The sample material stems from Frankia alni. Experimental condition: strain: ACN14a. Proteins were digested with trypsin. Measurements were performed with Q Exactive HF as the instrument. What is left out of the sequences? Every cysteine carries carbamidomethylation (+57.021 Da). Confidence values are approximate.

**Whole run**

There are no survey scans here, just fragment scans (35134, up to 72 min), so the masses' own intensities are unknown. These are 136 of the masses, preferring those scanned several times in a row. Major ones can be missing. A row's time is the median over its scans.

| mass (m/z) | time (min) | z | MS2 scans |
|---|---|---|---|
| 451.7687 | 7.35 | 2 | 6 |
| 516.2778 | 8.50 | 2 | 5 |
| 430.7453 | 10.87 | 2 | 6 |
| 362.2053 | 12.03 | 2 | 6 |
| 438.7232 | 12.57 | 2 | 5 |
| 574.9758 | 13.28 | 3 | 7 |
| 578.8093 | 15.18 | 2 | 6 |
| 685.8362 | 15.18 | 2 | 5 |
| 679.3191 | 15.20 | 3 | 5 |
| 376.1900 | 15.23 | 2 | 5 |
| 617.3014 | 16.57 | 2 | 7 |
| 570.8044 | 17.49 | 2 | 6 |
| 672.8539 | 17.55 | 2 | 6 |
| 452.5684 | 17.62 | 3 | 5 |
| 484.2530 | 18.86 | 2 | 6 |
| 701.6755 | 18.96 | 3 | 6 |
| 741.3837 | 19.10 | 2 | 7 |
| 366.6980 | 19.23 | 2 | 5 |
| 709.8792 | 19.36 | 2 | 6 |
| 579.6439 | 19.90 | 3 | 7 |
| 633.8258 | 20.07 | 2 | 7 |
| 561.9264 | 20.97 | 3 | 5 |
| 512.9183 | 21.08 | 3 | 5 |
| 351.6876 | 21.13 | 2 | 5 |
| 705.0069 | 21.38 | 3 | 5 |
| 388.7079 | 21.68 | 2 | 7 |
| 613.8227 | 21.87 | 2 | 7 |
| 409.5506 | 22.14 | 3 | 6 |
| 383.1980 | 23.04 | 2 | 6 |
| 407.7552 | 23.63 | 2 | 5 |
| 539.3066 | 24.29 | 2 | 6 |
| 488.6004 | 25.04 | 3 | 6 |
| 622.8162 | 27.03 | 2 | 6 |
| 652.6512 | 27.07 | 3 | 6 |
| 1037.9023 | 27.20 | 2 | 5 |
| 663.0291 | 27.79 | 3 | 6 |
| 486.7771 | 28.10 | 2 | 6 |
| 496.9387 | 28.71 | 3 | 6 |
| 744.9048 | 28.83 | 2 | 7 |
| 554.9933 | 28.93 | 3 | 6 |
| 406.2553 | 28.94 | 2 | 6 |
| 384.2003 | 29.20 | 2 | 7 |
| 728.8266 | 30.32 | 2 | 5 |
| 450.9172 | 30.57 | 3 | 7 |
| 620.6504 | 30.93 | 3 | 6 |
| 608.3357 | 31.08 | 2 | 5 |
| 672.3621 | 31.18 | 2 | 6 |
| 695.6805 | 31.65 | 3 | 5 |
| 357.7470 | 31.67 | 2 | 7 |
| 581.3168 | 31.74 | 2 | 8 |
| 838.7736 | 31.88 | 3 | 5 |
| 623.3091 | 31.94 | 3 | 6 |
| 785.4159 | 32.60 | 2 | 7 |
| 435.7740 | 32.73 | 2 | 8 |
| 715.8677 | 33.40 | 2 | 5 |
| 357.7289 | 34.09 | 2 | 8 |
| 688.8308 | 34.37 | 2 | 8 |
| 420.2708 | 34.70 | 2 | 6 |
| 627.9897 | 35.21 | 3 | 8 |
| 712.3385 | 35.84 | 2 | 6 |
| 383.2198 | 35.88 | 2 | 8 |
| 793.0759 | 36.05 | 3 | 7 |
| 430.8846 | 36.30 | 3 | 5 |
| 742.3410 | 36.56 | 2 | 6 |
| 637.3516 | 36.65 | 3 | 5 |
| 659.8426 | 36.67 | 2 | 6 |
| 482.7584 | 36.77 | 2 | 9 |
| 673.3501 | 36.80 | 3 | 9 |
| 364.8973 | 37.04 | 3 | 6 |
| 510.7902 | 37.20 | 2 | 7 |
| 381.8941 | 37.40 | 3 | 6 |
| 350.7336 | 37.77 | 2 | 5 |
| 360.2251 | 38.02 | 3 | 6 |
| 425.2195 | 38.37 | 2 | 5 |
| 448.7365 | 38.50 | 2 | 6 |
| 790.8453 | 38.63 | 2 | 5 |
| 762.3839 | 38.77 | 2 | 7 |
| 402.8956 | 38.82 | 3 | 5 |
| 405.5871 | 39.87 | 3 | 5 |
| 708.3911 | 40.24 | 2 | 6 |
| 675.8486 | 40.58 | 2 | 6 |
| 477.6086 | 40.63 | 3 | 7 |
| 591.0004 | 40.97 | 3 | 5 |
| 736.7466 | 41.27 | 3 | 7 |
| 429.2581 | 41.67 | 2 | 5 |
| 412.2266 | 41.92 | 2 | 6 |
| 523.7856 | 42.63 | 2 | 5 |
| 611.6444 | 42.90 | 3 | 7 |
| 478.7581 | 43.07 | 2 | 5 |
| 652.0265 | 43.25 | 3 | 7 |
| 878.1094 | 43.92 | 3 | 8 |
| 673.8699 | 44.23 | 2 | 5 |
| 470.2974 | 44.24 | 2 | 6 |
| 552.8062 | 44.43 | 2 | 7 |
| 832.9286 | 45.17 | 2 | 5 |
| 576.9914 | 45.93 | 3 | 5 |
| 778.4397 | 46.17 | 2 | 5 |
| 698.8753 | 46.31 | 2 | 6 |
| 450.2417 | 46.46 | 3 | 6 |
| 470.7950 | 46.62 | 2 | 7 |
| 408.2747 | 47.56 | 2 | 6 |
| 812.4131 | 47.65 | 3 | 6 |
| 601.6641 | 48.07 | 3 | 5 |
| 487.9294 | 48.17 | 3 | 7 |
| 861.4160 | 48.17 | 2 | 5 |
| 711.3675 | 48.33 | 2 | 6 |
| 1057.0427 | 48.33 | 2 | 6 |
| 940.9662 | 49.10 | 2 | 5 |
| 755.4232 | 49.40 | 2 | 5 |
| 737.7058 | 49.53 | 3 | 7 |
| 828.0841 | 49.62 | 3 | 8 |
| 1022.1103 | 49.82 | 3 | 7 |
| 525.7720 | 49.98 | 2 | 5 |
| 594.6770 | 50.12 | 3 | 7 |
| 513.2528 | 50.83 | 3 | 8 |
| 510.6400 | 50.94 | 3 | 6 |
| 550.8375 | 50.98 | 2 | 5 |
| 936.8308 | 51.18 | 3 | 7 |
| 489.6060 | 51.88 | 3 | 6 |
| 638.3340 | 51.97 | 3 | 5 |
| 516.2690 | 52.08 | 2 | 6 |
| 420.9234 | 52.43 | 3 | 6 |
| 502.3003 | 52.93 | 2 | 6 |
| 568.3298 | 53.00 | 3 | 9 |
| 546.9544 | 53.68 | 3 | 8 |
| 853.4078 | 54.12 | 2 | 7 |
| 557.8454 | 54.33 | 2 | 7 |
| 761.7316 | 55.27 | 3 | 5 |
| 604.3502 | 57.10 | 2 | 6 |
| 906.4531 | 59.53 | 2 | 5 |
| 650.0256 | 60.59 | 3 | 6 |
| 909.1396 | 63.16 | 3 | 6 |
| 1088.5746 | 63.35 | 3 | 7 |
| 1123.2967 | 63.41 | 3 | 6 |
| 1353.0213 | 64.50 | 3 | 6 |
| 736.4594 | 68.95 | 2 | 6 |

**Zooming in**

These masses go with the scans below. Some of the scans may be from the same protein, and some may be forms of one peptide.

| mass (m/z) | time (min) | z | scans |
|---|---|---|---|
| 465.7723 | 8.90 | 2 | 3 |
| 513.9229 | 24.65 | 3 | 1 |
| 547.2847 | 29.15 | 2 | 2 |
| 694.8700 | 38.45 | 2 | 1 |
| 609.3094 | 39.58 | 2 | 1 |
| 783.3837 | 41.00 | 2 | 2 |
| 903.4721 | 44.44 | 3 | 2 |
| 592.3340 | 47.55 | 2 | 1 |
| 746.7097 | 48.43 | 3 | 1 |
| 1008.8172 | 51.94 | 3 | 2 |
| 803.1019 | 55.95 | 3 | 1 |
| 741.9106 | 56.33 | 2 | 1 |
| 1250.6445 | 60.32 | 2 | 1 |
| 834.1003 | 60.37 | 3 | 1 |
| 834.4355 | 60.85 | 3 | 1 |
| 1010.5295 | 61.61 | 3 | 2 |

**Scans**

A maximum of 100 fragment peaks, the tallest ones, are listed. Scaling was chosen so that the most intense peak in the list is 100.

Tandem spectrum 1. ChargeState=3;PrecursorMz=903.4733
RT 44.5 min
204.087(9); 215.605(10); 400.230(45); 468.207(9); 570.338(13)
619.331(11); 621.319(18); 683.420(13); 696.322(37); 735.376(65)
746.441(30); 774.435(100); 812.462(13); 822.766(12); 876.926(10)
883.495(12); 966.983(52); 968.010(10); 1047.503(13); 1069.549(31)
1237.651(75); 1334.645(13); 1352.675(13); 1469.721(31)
Putative peptide: ALAGRHPAPPSADLDPADAAELAVPGAR via the M+2 peak
Match probability: 0.90
Alternative assignments: none close
Assigned peaks: 400.230 y4 | 468.207 int PPSAD | 570.338 y6 | 619.331 y13^2 | 621.319 b13^2 | 683.420 y7 | 735.376 b15^2 | 746.441 a8 | 774.435 b8 | 812.462 y8 | 876.926 b18^2 | 883.495 y9 | 966.983 y20^2 | 1069.549 y11 | 1237.651 y13 | 1334.645 y14-18 | 1352.675 y14 | 1469.721 b15

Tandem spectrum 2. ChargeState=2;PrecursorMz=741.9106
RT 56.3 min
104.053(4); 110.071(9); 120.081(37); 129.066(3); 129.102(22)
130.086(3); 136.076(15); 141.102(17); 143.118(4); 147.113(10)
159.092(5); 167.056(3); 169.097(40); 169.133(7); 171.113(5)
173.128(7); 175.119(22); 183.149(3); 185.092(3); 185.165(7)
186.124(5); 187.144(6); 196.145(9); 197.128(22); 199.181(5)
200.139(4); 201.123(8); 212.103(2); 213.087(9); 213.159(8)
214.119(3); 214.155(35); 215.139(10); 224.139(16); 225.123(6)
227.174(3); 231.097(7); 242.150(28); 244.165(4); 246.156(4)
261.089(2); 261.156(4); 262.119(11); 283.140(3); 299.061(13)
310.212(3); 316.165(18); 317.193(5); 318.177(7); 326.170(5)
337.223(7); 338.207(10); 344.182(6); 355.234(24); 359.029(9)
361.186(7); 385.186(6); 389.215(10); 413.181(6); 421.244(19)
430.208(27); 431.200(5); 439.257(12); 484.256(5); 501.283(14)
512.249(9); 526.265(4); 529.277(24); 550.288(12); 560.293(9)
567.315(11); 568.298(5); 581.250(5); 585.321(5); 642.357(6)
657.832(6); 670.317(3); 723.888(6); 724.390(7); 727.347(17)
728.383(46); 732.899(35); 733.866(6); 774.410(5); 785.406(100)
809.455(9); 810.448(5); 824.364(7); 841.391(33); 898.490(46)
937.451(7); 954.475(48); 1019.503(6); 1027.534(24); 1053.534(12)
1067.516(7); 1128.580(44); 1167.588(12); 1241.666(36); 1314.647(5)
Putative peptide: QLLTELGPAGWAAR
Match probability: 0.99
Alternative assignments: none close
Assigned peaks: 129.066 int AG | 141.102 int PA-28 | 143.118 int LG-28 | 159.092 imm W | 169.097 int PA | 171.113 int LG | 175.119 y1 | 187.144 int LT-28 | 197.128 int LT-18 | 199.181 int LL-28 | 213.087 int TE-18 | 214.155 a2 | 215.139 int LT | 224.139 b2-18 | 225.123 b2-17 | 227.174 int LL | 231.097 int TE | 242.150 b2 | 246.156 y2 | 283.140 int GPAG | 317.193 y3 | 326.170 int LTE-18 | 337.223 b3-18 | 338.207 b3-17 | 344.182 int LTE | 355.234 b3 | 439.257 b4-17 | 560.293 y5 | 567.315 b5-18 | 568.298 b5-17 | 585.321 b5 | 728.383 y7 | 732.899 precursor-18^2 | 785.406 y8 | 898.490 y9 | 1027.534 y10 | 1128.580 y11 | 1241.666 y12

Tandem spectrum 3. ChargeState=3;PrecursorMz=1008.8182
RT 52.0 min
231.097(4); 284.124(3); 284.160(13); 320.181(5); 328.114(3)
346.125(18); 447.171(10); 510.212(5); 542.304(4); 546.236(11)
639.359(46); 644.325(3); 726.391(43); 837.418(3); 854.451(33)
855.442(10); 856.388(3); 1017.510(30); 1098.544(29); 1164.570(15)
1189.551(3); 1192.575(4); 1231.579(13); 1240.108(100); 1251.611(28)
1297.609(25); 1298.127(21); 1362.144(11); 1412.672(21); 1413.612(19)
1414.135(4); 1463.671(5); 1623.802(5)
Putative peptide: VTTEDPADGFRPDTGTISFYQSPGGPGVR
Match probability: 0.99
Alternative assignments: none close
Assigned peaks: 231.097 int TE | 284.124 int DPA | 284.160 b3-18 | 320.181 y7^2 | 328.114 int TED-18 | 346.125 int TED | 447.171 int TTED | 542.304 y6 | 546.236 b5 | 639.359 y7 | 726.391 y8 | 837.418 y9-17 | 854.451 y9 | 1017.510 y10 | 1098.544 y21^2 | 1164.570 y11 | 1189.551 b11 | 1231.579 y24-17^2 | 1240.108 y24^2 | 1251.611 y12 | 1297.609 y25^2 | 1362.144 y26^2 | 1412.672 y27^2 | 1623.802 y16

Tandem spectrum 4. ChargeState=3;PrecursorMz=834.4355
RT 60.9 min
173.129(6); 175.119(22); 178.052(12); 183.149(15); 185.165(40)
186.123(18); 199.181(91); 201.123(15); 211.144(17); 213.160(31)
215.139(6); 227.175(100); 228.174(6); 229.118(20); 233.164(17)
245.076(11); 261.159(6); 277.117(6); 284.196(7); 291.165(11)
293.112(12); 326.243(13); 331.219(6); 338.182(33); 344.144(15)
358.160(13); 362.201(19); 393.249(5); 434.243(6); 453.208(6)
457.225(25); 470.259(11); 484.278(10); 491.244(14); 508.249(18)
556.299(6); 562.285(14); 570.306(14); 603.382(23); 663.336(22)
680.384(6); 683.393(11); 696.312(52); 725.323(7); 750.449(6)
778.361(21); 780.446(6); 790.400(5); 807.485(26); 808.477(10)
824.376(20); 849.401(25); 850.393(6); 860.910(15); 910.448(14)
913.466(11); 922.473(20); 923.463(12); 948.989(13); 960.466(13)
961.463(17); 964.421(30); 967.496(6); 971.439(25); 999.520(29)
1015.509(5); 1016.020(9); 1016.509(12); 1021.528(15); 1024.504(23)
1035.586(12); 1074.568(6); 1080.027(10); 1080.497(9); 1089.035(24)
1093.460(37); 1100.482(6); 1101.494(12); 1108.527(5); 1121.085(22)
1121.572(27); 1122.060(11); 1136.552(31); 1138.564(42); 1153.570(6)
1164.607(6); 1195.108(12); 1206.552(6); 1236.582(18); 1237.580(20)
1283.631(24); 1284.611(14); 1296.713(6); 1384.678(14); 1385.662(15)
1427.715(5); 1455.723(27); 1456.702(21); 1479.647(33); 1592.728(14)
Putative peptide: ASTPLPDGQGAAQAAEEVGFPLFVK via the M+1 peak
Match probability: 0.75
Alternative assignments: none close
Assigned peaks: 393.249 y3 | 470.259 b5 | 603.382 y5 | 750.449 y6 | 807.485 y7 | 849.401 b9-18 | 850.393 b9-17 | 967.496 y19^2 | 1016.020 y20^2 | 1035.586 y9 | 1121.085 y22^2 | 1164.607 y10

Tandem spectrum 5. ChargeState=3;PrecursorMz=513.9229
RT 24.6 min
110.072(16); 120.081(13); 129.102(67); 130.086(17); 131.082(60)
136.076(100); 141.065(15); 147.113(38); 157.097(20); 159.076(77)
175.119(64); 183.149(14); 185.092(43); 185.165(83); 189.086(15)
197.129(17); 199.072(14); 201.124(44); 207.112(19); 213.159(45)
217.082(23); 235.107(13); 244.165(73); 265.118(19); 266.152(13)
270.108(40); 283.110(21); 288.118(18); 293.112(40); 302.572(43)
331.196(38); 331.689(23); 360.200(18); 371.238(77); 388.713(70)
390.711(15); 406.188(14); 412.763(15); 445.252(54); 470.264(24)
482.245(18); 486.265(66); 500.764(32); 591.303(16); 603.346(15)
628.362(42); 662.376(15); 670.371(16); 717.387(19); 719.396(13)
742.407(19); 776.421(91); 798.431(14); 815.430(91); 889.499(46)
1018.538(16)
Putative peptide: ASEAYELGGPGHPVR
Match probability: 0.99
Alternative assignments: none close
Assigned peaks: 110.072 imm H | 131.082 a2 | 136.076 imm Y | 141.065 b2-18 | 159.076 b2 | 175.119 y1 | 189.086 int SE-28 | 197.129 int PV | 199.072 int SE-18 | 207.112 int AY-28 | 217.082 int SE | 235.107 int AY | 265.118 int YE-28 | 270.108 b3-18 | 288.118 b3 | 293.112 int YE | 331.689 y6^2 | 360.200 y7^2 | 371.238 y3 | 388.713 y8^2 | 445.252 y9^2 | 500.764 y10-18^2 | 591.303 y11^2 | 662.376 y6 | 719.396 y7 | 776.421 y8 | 889.499 y9 | 1018.538 y10

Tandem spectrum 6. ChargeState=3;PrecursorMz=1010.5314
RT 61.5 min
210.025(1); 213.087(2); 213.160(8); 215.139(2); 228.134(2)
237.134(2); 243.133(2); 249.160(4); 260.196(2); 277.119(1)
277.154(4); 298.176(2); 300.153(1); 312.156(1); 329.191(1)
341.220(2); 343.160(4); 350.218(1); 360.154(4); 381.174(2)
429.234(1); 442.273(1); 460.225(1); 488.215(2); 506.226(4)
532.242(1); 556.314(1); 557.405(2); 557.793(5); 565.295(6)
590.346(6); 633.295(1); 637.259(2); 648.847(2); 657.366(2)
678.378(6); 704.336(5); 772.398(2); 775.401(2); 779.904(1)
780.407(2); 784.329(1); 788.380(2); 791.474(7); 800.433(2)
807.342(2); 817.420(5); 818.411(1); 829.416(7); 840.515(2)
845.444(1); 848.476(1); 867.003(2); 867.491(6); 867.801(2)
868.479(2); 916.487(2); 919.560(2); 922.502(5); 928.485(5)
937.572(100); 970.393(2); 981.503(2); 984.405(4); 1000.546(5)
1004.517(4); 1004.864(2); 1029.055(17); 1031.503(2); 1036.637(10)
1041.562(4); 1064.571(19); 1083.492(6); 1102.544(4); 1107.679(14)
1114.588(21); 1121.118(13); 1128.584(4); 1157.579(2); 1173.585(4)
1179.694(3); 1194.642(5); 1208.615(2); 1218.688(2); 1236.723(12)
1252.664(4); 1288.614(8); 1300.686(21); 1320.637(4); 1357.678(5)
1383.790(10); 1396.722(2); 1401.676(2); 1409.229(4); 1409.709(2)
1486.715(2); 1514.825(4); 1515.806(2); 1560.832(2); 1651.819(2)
Putative peptide: VLTDPDFLAGGVTTSFIDERPELLLPGR via the M+1 peak
Match probability: 0.90
Alternative assignments: none close
Assigned peaks: 213.160 b2 | 329.191 y3 | 360.154 int PDF | 429.234 b4 | 442.273 y4 | 590.346 y10^2 | 788.380 b7 | 922.502 y16^2 | 1000.546 y18^2 | 1004.517 precursor-17^3 | 1029.055 y19^2 | 1064.571 y20^2 | 1121.118 y21^2 | 1179.694 y10 | 1194.642 y22^2 | 1300.686 y24^2

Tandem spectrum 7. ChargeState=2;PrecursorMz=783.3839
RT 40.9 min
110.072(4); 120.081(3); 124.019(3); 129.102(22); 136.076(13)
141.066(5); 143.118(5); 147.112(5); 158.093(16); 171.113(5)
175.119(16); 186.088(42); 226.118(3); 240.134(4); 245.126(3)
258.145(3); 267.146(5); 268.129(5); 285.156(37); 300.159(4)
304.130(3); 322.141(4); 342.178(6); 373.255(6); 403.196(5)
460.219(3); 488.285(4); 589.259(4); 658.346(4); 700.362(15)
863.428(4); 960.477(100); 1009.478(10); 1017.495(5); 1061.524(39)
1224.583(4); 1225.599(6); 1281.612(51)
Putative peptide: NAVGYTPYPDDVVR
Match probability: 0.99
Alternative assignments: none close
Assigned peaks: 136.076 imm Y | 143.118 int AV-28 | 158.093 a2 | 171.113 int AV | 175.119 y1 | 186.088 b2 | 267.146 b3-18 | 268.129 b3-17 | 285.156 b3 | 304.130 int GYT-18 | 322.141 int GYT | 342.178 b4 | 373.255 y3 | 488.285 y4 | 589.259 b6-17 | 700.362 y6 | 863.428 y7 | 960.477 y8 | 1061.524 y9 | 1224.583 y10 | 1281.612 y11

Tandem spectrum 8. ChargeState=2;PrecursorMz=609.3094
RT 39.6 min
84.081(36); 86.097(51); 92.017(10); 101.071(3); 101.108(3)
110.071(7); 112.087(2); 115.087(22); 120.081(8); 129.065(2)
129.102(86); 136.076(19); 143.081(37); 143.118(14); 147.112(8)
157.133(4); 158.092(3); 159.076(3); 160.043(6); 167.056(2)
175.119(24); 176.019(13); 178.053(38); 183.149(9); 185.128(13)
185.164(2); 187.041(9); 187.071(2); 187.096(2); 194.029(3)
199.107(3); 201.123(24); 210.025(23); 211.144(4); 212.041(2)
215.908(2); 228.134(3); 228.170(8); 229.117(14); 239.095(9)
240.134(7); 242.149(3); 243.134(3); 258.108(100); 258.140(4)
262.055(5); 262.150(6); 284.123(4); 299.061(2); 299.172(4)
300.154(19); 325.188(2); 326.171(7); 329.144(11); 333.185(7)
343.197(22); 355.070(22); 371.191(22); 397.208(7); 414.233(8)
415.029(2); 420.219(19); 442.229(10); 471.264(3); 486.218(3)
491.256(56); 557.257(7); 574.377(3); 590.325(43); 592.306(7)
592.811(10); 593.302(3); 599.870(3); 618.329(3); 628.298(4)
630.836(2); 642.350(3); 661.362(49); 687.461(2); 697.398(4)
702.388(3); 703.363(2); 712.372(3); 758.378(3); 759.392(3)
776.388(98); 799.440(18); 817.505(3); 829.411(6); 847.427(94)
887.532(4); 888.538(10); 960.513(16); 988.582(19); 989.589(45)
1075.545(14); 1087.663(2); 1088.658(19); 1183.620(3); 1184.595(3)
Putative peptide: AADLADAVASASR
Match probability: 0.99
Alternative assignments: none close
Assigned peaks: 86.097 imm L/I | 112.087 imm R-17 | 115.087 a2 | 143.081 b2 | 157.133 int LA-28 | 158.092 y1-17 | 159.076 int AS | 175.119 y1 | 185.128 int LA | 187.071 int AD | 201.123 int DL-28 | 229.117 int DL | 242.149 int AVA | 258.108 b3 | 262.150 y2 | 300.154 int ADL | 333.185 y3 | 343.197 a4 | 371.191 b4 | 414.233 a5 | 420.219 y4 | 442.229 b5 | 491.256 y5 | 557.257 b6 | 590.325 y6 | 628.298 b7 | 661.362 y7 | 758.378 y8-18 | 776.388 y8 | 829.411 y9-18 | 847.427 y9 | 960.513 y10 | 1075.545 y11

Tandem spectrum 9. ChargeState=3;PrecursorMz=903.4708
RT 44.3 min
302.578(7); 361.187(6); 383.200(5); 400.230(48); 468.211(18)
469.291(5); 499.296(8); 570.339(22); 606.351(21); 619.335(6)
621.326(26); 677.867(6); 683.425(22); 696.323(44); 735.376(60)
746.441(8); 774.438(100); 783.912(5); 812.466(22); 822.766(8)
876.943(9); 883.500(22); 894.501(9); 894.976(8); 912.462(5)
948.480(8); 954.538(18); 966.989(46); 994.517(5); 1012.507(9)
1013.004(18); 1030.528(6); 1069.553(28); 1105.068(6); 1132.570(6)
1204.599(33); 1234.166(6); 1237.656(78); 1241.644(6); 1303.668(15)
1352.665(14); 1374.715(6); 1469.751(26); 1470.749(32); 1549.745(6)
Putative peptide: ALAGRHPAPPSADLDPADAAELAVPGAR via the M+2 peak
Match probability: 0.99
Alternative assignments: none close
Assigned peaks: 383.200 y4-17 | 400.230 y4 | 468.211 int PPSAD | 469.291 b5 | 499.296 y5 | 570.339 y6 | 606.351 b6 | 619.335 y13^2 | 621.326 b13^2 | 677.867 b14^2 | 683.425 y7 | 735.376 b15^2 | 746.441 a8 | 774.438 b8 | 783.912 b16^2 | 812.466 y8 | 876.943 b18^2 | 883.500 y9 | 912.462 b19^2 | 954.538 y10 | 966.989 y20^2 | 1012.507 b21^2 | 1013.004 b21^2 isotope | 1069.553 y11 | 1237.656 y13 | 1241.644 b13 | 1352.665 y14 | 1469.751 b15 | 1470.749 b15 isotope

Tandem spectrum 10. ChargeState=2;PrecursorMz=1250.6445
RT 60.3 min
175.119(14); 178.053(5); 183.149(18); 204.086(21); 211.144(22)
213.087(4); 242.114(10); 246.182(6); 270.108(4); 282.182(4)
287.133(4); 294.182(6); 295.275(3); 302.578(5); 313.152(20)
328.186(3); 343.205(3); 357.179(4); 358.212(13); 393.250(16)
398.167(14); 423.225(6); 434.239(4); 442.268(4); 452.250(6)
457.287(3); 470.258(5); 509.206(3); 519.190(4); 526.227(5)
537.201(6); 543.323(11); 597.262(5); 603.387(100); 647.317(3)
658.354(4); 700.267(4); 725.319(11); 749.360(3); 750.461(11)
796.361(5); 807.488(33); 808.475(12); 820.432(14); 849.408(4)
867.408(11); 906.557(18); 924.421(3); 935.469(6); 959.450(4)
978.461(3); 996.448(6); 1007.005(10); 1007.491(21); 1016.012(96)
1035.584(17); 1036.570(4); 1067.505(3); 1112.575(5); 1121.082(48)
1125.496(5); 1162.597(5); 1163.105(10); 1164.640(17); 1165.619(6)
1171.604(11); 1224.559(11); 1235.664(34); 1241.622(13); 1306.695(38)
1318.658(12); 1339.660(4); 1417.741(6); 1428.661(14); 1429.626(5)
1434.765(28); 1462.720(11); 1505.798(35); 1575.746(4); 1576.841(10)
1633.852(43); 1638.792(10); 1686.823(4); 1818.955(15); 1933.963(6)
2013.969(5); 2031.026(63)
Putative peptide: ASTPLPDGQGAAQAAEEVGFPLFVK
Match probability: 0.99
Alternative assignments: none close
Assigned peaks: 183.149 int PL-28 | 211.144 int PL | 213.087 int PD | 242.114 b3-18 | 246.182 y2 | 270.108 int PDG | 357.179 b4 | 358.212 int FPL | 393.250 y3 | 398.167 int PDGQ | 423.225 int PLPD | 442.268 a5 | 452.250 b5-18 | 470.258 b5 | 526.227 int PDGQGA | 603.387 y5 | 750.461 y6 | 807.488 y7 | 849.408 b9-18 | 867.408 b9 | 906.557 y8 | 978.461 b11-17 | 1007.005 y20-18^2 | 1007.491 y20-17^2 | 1016.012 y20^2 | 1035.584 y9 | 1112.575 y22-17^2 | 1121.082 y22^2 | 1162.597 y23-18^2 | 1163.105 y23-17^2 | 1164.640 y10 | 1171.604 y23^2 | 1235.664 y11 | 1241.622 precursor-18^2 | 1306.695 y12 | 1318.658 b15-18 | 1417.741 y13-17 | 1434.765 y13 | 1505.798 y14 | 1576.841 y15 | 1633.852 y16 | 1818.955 y18 | 1933.963 y19 | 2013.969 y20-17 | 2031.026 y20

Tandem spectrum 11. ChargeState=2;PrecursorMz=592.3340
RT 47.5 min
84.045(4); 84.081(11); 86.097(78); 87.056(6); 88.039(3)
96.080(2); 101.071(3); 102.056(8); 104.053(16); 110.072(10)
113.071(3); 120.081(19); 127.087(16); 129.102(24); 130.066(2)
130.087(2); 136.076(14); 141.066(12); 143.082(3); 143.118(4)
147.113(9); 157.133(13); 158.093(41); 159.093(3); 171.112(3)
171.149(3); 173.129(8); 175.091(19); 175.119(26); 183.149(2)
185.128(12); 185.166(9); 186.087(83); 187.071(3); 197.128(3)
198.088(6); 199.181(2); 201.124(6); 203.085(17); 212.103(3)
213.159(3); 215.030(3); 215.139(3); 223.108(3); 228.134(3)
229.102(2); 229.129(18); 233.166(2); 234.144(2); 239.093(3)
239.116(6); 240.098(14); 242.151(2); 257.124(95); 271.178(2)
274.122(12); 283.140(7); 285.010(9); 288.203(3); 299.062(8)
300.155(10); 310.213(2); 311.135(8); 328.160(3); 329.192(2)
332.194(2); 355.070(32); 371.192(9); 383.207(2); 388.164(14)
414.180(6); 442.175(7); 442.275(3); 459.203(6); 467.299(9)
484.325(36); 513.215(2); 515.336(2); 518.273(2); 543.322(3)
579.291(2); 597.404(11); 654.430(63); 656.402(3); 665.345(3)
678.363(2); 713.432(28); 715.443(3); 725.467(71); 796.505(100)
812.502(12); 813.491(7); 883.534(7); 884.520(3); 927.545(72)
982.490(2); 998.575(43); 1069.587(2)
Putative peptide: NAAMAAGLPVLR
Match probability: 0.99
Alternative assignments: none close
Assigned peaks: 86.097 imm L/I | 87.056 a1 | 104.053 imm M | 143.082 int AA | 143.118 int GL-28 | 158.093 a2 | 171.112 int GL | 175.091 int AM-28 | 175.119 y1 | 185.166 int VL-28 | 186.087 b2 | 197.128 int PV | 203.085 int AM | 213.159 int VL | 229.129 a3 | 239.116 b3-18 | 240.098 b3-17 | 242.151 int AGL | 257.124 b3 | 271.178 y2-17 | 274.122 int AAM | 288.203 y2 | 310.213 int LPV | 388.164 b4 | 442.175 b5-17 | 459.203 b5 | 467.299 y4-17 | 484.325 y4 | 513.215 b6-17 | 597.404 y5 | 654.430 y6 | 725.467 y7 | 796.505 y8 | 927.545 y9 | 998.575 y10

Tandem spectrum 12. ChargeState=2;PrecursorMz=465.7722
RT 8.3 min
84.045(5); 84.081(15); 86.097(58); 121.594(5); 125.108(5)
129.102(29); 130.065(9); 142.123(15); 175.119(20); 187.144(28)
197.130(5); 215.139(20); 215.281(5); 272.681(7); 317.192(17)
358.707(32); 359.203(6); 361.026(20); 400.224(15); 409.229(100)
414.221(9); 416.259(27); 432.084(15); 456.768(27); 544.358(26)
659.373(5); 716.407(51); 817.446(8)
Putative peptide: LTGDKVAAR
Match probability: 0.99
Alternative assignments: none close
Assigned peaks: 84.081 imm K-17 | 86.097 imm L/I | 175.119 y1 | 187.144 a2 | 197.130 b2-18 | 215.139 b2 | 272.681 y5^2 | 317.192 y3 | 358.707 y7^2 | 400.224 y8-18^2 | 409.229 y8^2 | 416.259 y4 | 456.768 precursor-18^2 | 544.358 y5 | 659.373 y6 | 716.407 y7 | 817.446 y8

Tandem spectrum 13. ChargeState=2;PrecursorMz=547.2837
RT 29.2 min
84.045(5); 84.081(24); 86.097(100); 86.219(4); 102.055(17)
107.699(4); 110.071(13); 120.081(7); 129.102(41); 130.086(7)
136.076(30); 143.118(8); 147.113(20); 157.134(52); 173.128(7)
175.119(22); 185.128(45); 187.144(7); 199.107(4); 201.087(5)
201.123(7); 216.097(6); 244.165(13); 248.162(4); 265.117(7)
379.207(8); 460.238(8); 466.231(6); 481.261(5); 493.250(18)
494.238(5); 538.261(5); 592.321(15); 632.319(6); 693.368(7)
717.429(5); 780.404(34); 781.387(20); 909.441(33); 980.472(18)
Putative peptide: LAESTVNGFR
Match probability: 0.99
Alternative assignments: none close
Assigned peaks: 84.045 imm E-18 | 86.097 imm L/I | 102.055 imm E | 120.081 imm F | 157.134 a2 | 173.128 int TV-28 | 175.119 y1 | 185.128 b2 | 201.087 int AE | 201.123 int TV | 379.207 y3 | 493.250 y4 | 592.321 y5 | 693.368 y6 | 780.404 y7 | 909.441 y8 | 980.472 y9

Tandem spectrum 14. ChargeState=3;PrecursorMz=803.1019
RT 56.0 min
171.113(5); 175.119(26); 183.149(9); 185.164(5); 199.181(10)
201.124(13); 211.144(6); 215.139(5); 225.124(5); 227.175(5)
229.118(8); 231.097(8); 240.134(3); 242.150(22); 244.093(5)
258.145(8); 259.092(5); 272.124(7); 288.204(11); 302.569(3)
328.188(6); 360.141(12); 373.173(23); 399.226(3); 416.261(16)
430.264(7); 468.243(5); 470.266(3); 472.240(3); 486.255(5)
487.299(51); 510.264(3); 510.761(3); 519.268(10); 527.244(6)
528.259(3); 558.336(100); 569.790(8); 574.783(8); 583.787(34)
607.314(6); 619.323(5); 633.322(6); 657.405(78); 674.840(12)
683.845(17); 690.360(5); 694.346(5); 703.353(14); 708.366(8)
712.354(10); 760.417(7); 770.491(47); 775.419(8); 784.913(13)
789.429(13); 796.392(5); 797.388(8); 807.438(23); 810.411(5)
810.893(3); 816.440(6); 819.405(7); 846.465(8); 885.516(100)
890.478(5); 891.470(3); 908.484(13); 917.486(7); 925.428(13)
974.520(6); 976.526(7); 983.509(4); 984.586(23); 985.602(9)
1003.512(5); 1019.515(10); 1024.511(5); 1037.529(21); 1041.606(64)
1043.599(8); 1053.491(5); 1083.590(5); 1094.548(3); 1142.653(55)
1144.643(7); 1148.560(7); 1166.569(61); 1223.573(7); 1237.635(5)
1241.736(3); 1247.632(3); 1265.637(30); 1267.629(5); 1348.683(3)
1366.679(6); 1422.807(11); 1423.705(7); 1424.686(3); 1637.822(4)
Putative peptide: IQVEHTVTEEVTGVDLVAAQLR
Match probability: 0.99
Alternative assignments: none close
Assigned peaks: 171.113 int VA | 175.119 y1 | 201.124 int TV | 225.124 b2-17 | 229.118 int VE | 231.097 int TE | 240.134 int VTG-18 | 242.150 b2 | 258.145 int VTG | 259.092 int EE | 272.124 int GVD | 288.204 y2 | 328.188 int VDL | 360.141 int TEE | 373.173 int TGVD | 399.226 int DLVA | 416.261 y3 | 470.266 b4 | 487.299 y4 | 510.264 b9-18^2 | 519.268 b9^2 | 558.336 y5 | 574.783 b10-18^2 | 583.787 b10^2 | 607.314 b5 | 633.322 b11^2 | 657.405 y6 | 674.840 b12-18^2 | 683.845 b12^2 | 690.360 b6-18 | 703.353 b13-18^2 | 708.366 b6 | 712.354 b13^2 | 770.491 y7 | 789.429 b7-18 | 807.438 b7 | 810.893 b15-17^2 | 819.405 b15^2 | 885.516 y8 | 890.478 b8-18 | 908.484 b8 | 984.586 y9 | 1019.515 b9-18 | 1037.529 b9 | 1041.606 y10 | 1142.653 y11 | 1148.560 b10-18 | 1166.569 b10 | 1237.635 a11 | 1247.632 b11-18 | 1265.637 b11 | 1348.683 b12-18 | 1366.679 b12 | 1423.705 b13

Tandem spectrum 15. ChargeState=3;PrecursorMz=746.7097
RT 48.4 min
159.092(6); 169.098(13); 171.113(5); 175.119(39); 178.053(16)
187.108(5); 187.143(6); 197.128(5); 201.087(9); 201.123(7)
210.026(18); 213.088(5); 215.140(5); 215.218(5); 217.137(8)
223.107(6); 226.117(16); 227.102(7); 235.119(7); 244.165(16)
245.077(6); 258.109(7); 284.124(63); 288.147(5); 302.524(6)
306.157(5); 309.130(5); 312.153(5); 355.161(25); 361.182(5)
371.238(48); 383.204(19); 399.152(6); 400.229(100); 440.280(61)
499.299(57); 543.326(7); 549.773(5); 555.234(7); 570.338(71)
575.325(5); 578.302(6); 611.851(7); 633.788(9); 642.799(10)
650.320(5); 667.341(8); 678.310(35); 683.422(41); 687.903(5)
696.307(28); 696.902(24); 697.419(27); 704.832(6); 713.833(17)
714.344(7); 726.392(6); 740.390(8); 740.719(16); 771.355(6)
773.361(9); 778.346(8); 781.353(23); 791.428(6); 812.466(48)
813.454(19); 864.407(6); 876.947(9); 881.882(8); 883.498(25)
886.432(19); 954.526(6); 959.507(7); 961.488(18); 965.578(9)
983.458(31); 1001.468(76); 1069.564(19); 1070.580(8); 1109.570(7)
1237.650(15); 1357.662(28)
Putative peptide: HPAPPSADLDPADAAELAVPGAR
Match probability: 0.99
Alternative assignments: none close
Assigned peaks: 169.098 int PA | 171.113 int AV | 175.119 y1 | 197.128 int VP | 201.087 int AE | 213.088 int DP | 226.117 int PGA | 235.119 b2 | 258.109 int ADA | 284.124 int DPA | 288.147 b3-18 | 306.157 b3 | 355.161 int PADA | 383.204 y4-17 | 399.152 int DPAD | 400.229 y4 | 499.299 y5 | 549.773 b11^2 | 570.338 y6 | 633.788 b13-18^2 | 642.799 b13^2 | 678.310 b14^2 | 683.422 y7 | 704.832 b15-18^2 | 713.833 b15^2 | 740.719 precursor-18^3 | 773.361 b8 | 778.346 b16^2 | 812.466 y8 | 883.498 y9 | 886.432 b9 | 954.526 y10 | 983.458 b10-18 | 1001.468 b10 | 1069.564 y11 | 1237.650 y13

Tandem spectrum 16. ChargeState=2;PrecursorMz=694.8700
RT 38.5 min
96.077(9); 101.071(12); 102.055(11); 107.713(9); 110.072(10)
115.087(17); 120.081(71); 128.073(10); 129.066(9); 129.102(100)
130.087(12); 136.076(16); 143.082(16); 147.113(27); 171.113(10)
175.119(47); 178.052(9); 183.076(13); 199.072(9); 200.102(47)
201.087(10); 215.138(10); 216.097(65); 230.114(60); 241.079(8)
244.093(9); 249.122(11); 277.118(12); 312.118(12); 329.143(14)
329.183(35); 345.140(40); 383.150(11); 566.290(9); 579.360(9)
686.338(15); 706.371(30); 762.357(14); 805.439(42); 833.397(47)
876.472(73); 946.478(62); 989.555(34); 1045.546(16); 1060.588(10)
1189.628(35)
Putative peptide: AQEALAVTDTTLR
Match probability: 0.95
Alternative assignments: none close
Assigned peaks: 101.071 imm Q | 102.055 imm E | 175.119 y1 | 183.076 b2-17 | 200.102 b2 | 312.118 b3-17 | 329.143 b3 | 383.150 b4-17 | 566.290 b6-18 | 706.371 y6 | 805.439 y7 | 876.472 y8 | 989.555 y9 | 1060.588 y10 | 1189.628 y11

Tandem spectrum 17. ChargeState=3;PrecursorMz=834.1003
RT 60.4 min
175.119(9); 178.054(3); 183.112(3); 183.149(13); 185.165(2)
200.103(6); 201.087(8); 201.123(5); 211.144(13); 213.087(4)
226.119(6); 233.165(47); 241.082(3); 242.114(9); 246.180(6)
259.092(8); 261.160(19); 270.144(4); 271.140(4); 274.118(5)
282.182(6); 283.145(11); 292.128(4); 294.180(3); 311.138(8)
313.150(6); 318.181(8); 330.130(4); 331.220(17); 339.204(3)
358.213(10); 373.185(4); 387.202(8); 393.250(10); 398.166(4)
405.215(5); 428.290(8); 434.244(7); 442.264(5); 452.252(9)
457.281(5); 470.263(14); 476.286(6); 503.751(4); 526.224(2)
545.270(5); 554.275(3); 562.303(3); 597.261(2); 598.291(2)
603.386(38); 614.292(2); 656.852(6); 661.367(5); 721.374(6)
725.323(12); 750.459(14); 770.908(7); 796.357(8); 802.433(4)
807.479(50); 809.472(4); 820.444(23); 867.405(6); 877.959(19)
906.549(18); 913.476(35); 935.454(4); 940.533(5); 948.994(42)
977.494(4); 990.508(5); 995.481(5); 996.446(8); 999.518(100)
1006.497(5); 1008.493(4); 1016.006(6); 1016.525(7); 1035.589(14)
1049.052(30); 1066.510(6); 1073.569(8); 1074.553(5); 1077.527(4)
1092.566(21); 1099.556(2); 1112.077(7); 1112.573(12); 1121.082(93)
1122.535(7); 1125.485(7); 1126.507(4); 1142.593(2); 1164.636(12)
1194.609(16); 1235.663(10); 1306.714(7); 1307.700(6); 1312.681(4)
The same neutral mass as scan 10, in a different charge state and at about the same time. Recurring here: that scan's y7, y8, y9, y10, y11, y12, y20^2 and y22^2.
Putative peptide: ASTPLPDGQGAAQAAEEVGFPLFVK
Match probability: 0.90
Alternative assignments: none close
Assigned peaks: 200.103 int GAA | 242.114 b3-18 | 246.180 y2 | 271.140 int AAQ | 330.130 int AEE | 358.213 int FPL | 393.250 y3 | 398.166 int PDGQ | 442.264 a5 | 452.252 b5-18 | 457.281 int PLFV | 470.263 b5 | 526.224 int PDGQGA | 603.386 y5 | 750.459 y6 | 807.479 y7 | 867.405 b9 | 906.549 y8 | 995.481 b11 | 1016.006 y20^2 | 1035.589 y9 | 1066.510 b12 | 1112.077 y22-18^2 | 1112.573 y22-17^2 | 1121.082 y22^2 | 1164.636 y10 | 1235.663 y11 | 1306.714 y12

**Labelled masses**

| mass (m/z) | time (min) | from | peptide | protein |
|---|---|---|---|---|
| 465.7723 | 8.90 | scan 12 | LTGDKVAAR | Pyruvate carboxylase (Q0RSV0) |
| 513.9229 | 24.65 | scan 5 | ASEAYELGGPGHPVR | Pyruvate carboxylase (Q0RSV0) |
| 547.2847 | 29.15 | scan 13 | LAESTVNGFR | Pyruvate carboxylase (Q0RSV0) |
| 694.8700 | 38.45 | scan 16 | AQEALAVTDTTLR | Pyruvate carboxylase (Q0RSV0) |
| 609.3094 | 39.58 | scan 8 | AADLADAVASASR | Pyruvate carboxylase (Q0RSV0) |
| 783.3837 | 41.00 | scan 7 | NAVGYTPYPDDVVR | Pyruvate carboxylase (Q0RSV0) |
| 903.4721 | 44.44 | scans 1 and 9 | ALAGRHPAPPSADLDPADAAELAVPGAR via the M+2 peak | Pyruvate carboxylase (Q0RSV0) |
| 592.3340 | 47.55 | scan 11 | NAAMAAGLPVLR | Pyruvate carboxylase (Q0RSV0) |
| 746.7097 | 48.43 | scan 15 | HPAPPSADLDPADAAELAVPGAR | Pyruvate carboxylase (Q0RSV0) |
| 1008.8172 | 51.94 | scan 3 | VTTEDPADGFRPDTGTISFYQSPGGPGVR | Pyruvate carboxylase (Q0RSV0) |
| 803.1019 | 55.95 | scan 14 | IQVEHTVTEEVTGVDLVAAQLR | Pyruvate carboxylase (Q0RSV0) |
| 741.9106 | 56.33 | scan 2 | QLLTELGPAGWAAR | Pyruvate carboxylase (Q0RSV0) |
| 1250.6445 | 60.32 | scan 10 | ASTPLPDGQGAAQAAEEVGFPLFVK | Pyruvate carboxylase (Q0RSV0) |
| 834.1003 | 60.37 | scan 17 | ASTPLPDGQGAAQAAEEVGFPLFVK | Pyruvate carboxylase (Q0RSV0) |
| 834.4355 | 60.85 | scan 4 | ASTPLPDGQGAAQAAEEVGFPLFVK via the M+1 peak (uncertain) | Pyruvate carboxylase (Q0RSV0), if the peptide is right |
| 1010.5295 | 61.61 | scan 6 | VLTDPDFLAGGVTTSFIDERPELLLPGR via the M+1 peak | Pyruvate carboxylase (Q0RSV0) |

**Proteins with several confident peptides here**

- Scans 1, 2, 3, 5, 6, 7, 8, 9, 10, 11, 12, 13, 14, 15, 16 and 17: 14 peptides of Pyruvate carboxylase (FRAAL0680, Q0RSV0). These scans cover residues 54-68, 122-167, 183-195, 302-323, 351-379, 437-464, 476-485, 548-561, 564-576, 652-665 and 970-997 of its 1172 residues. Scan 4 may belong here too.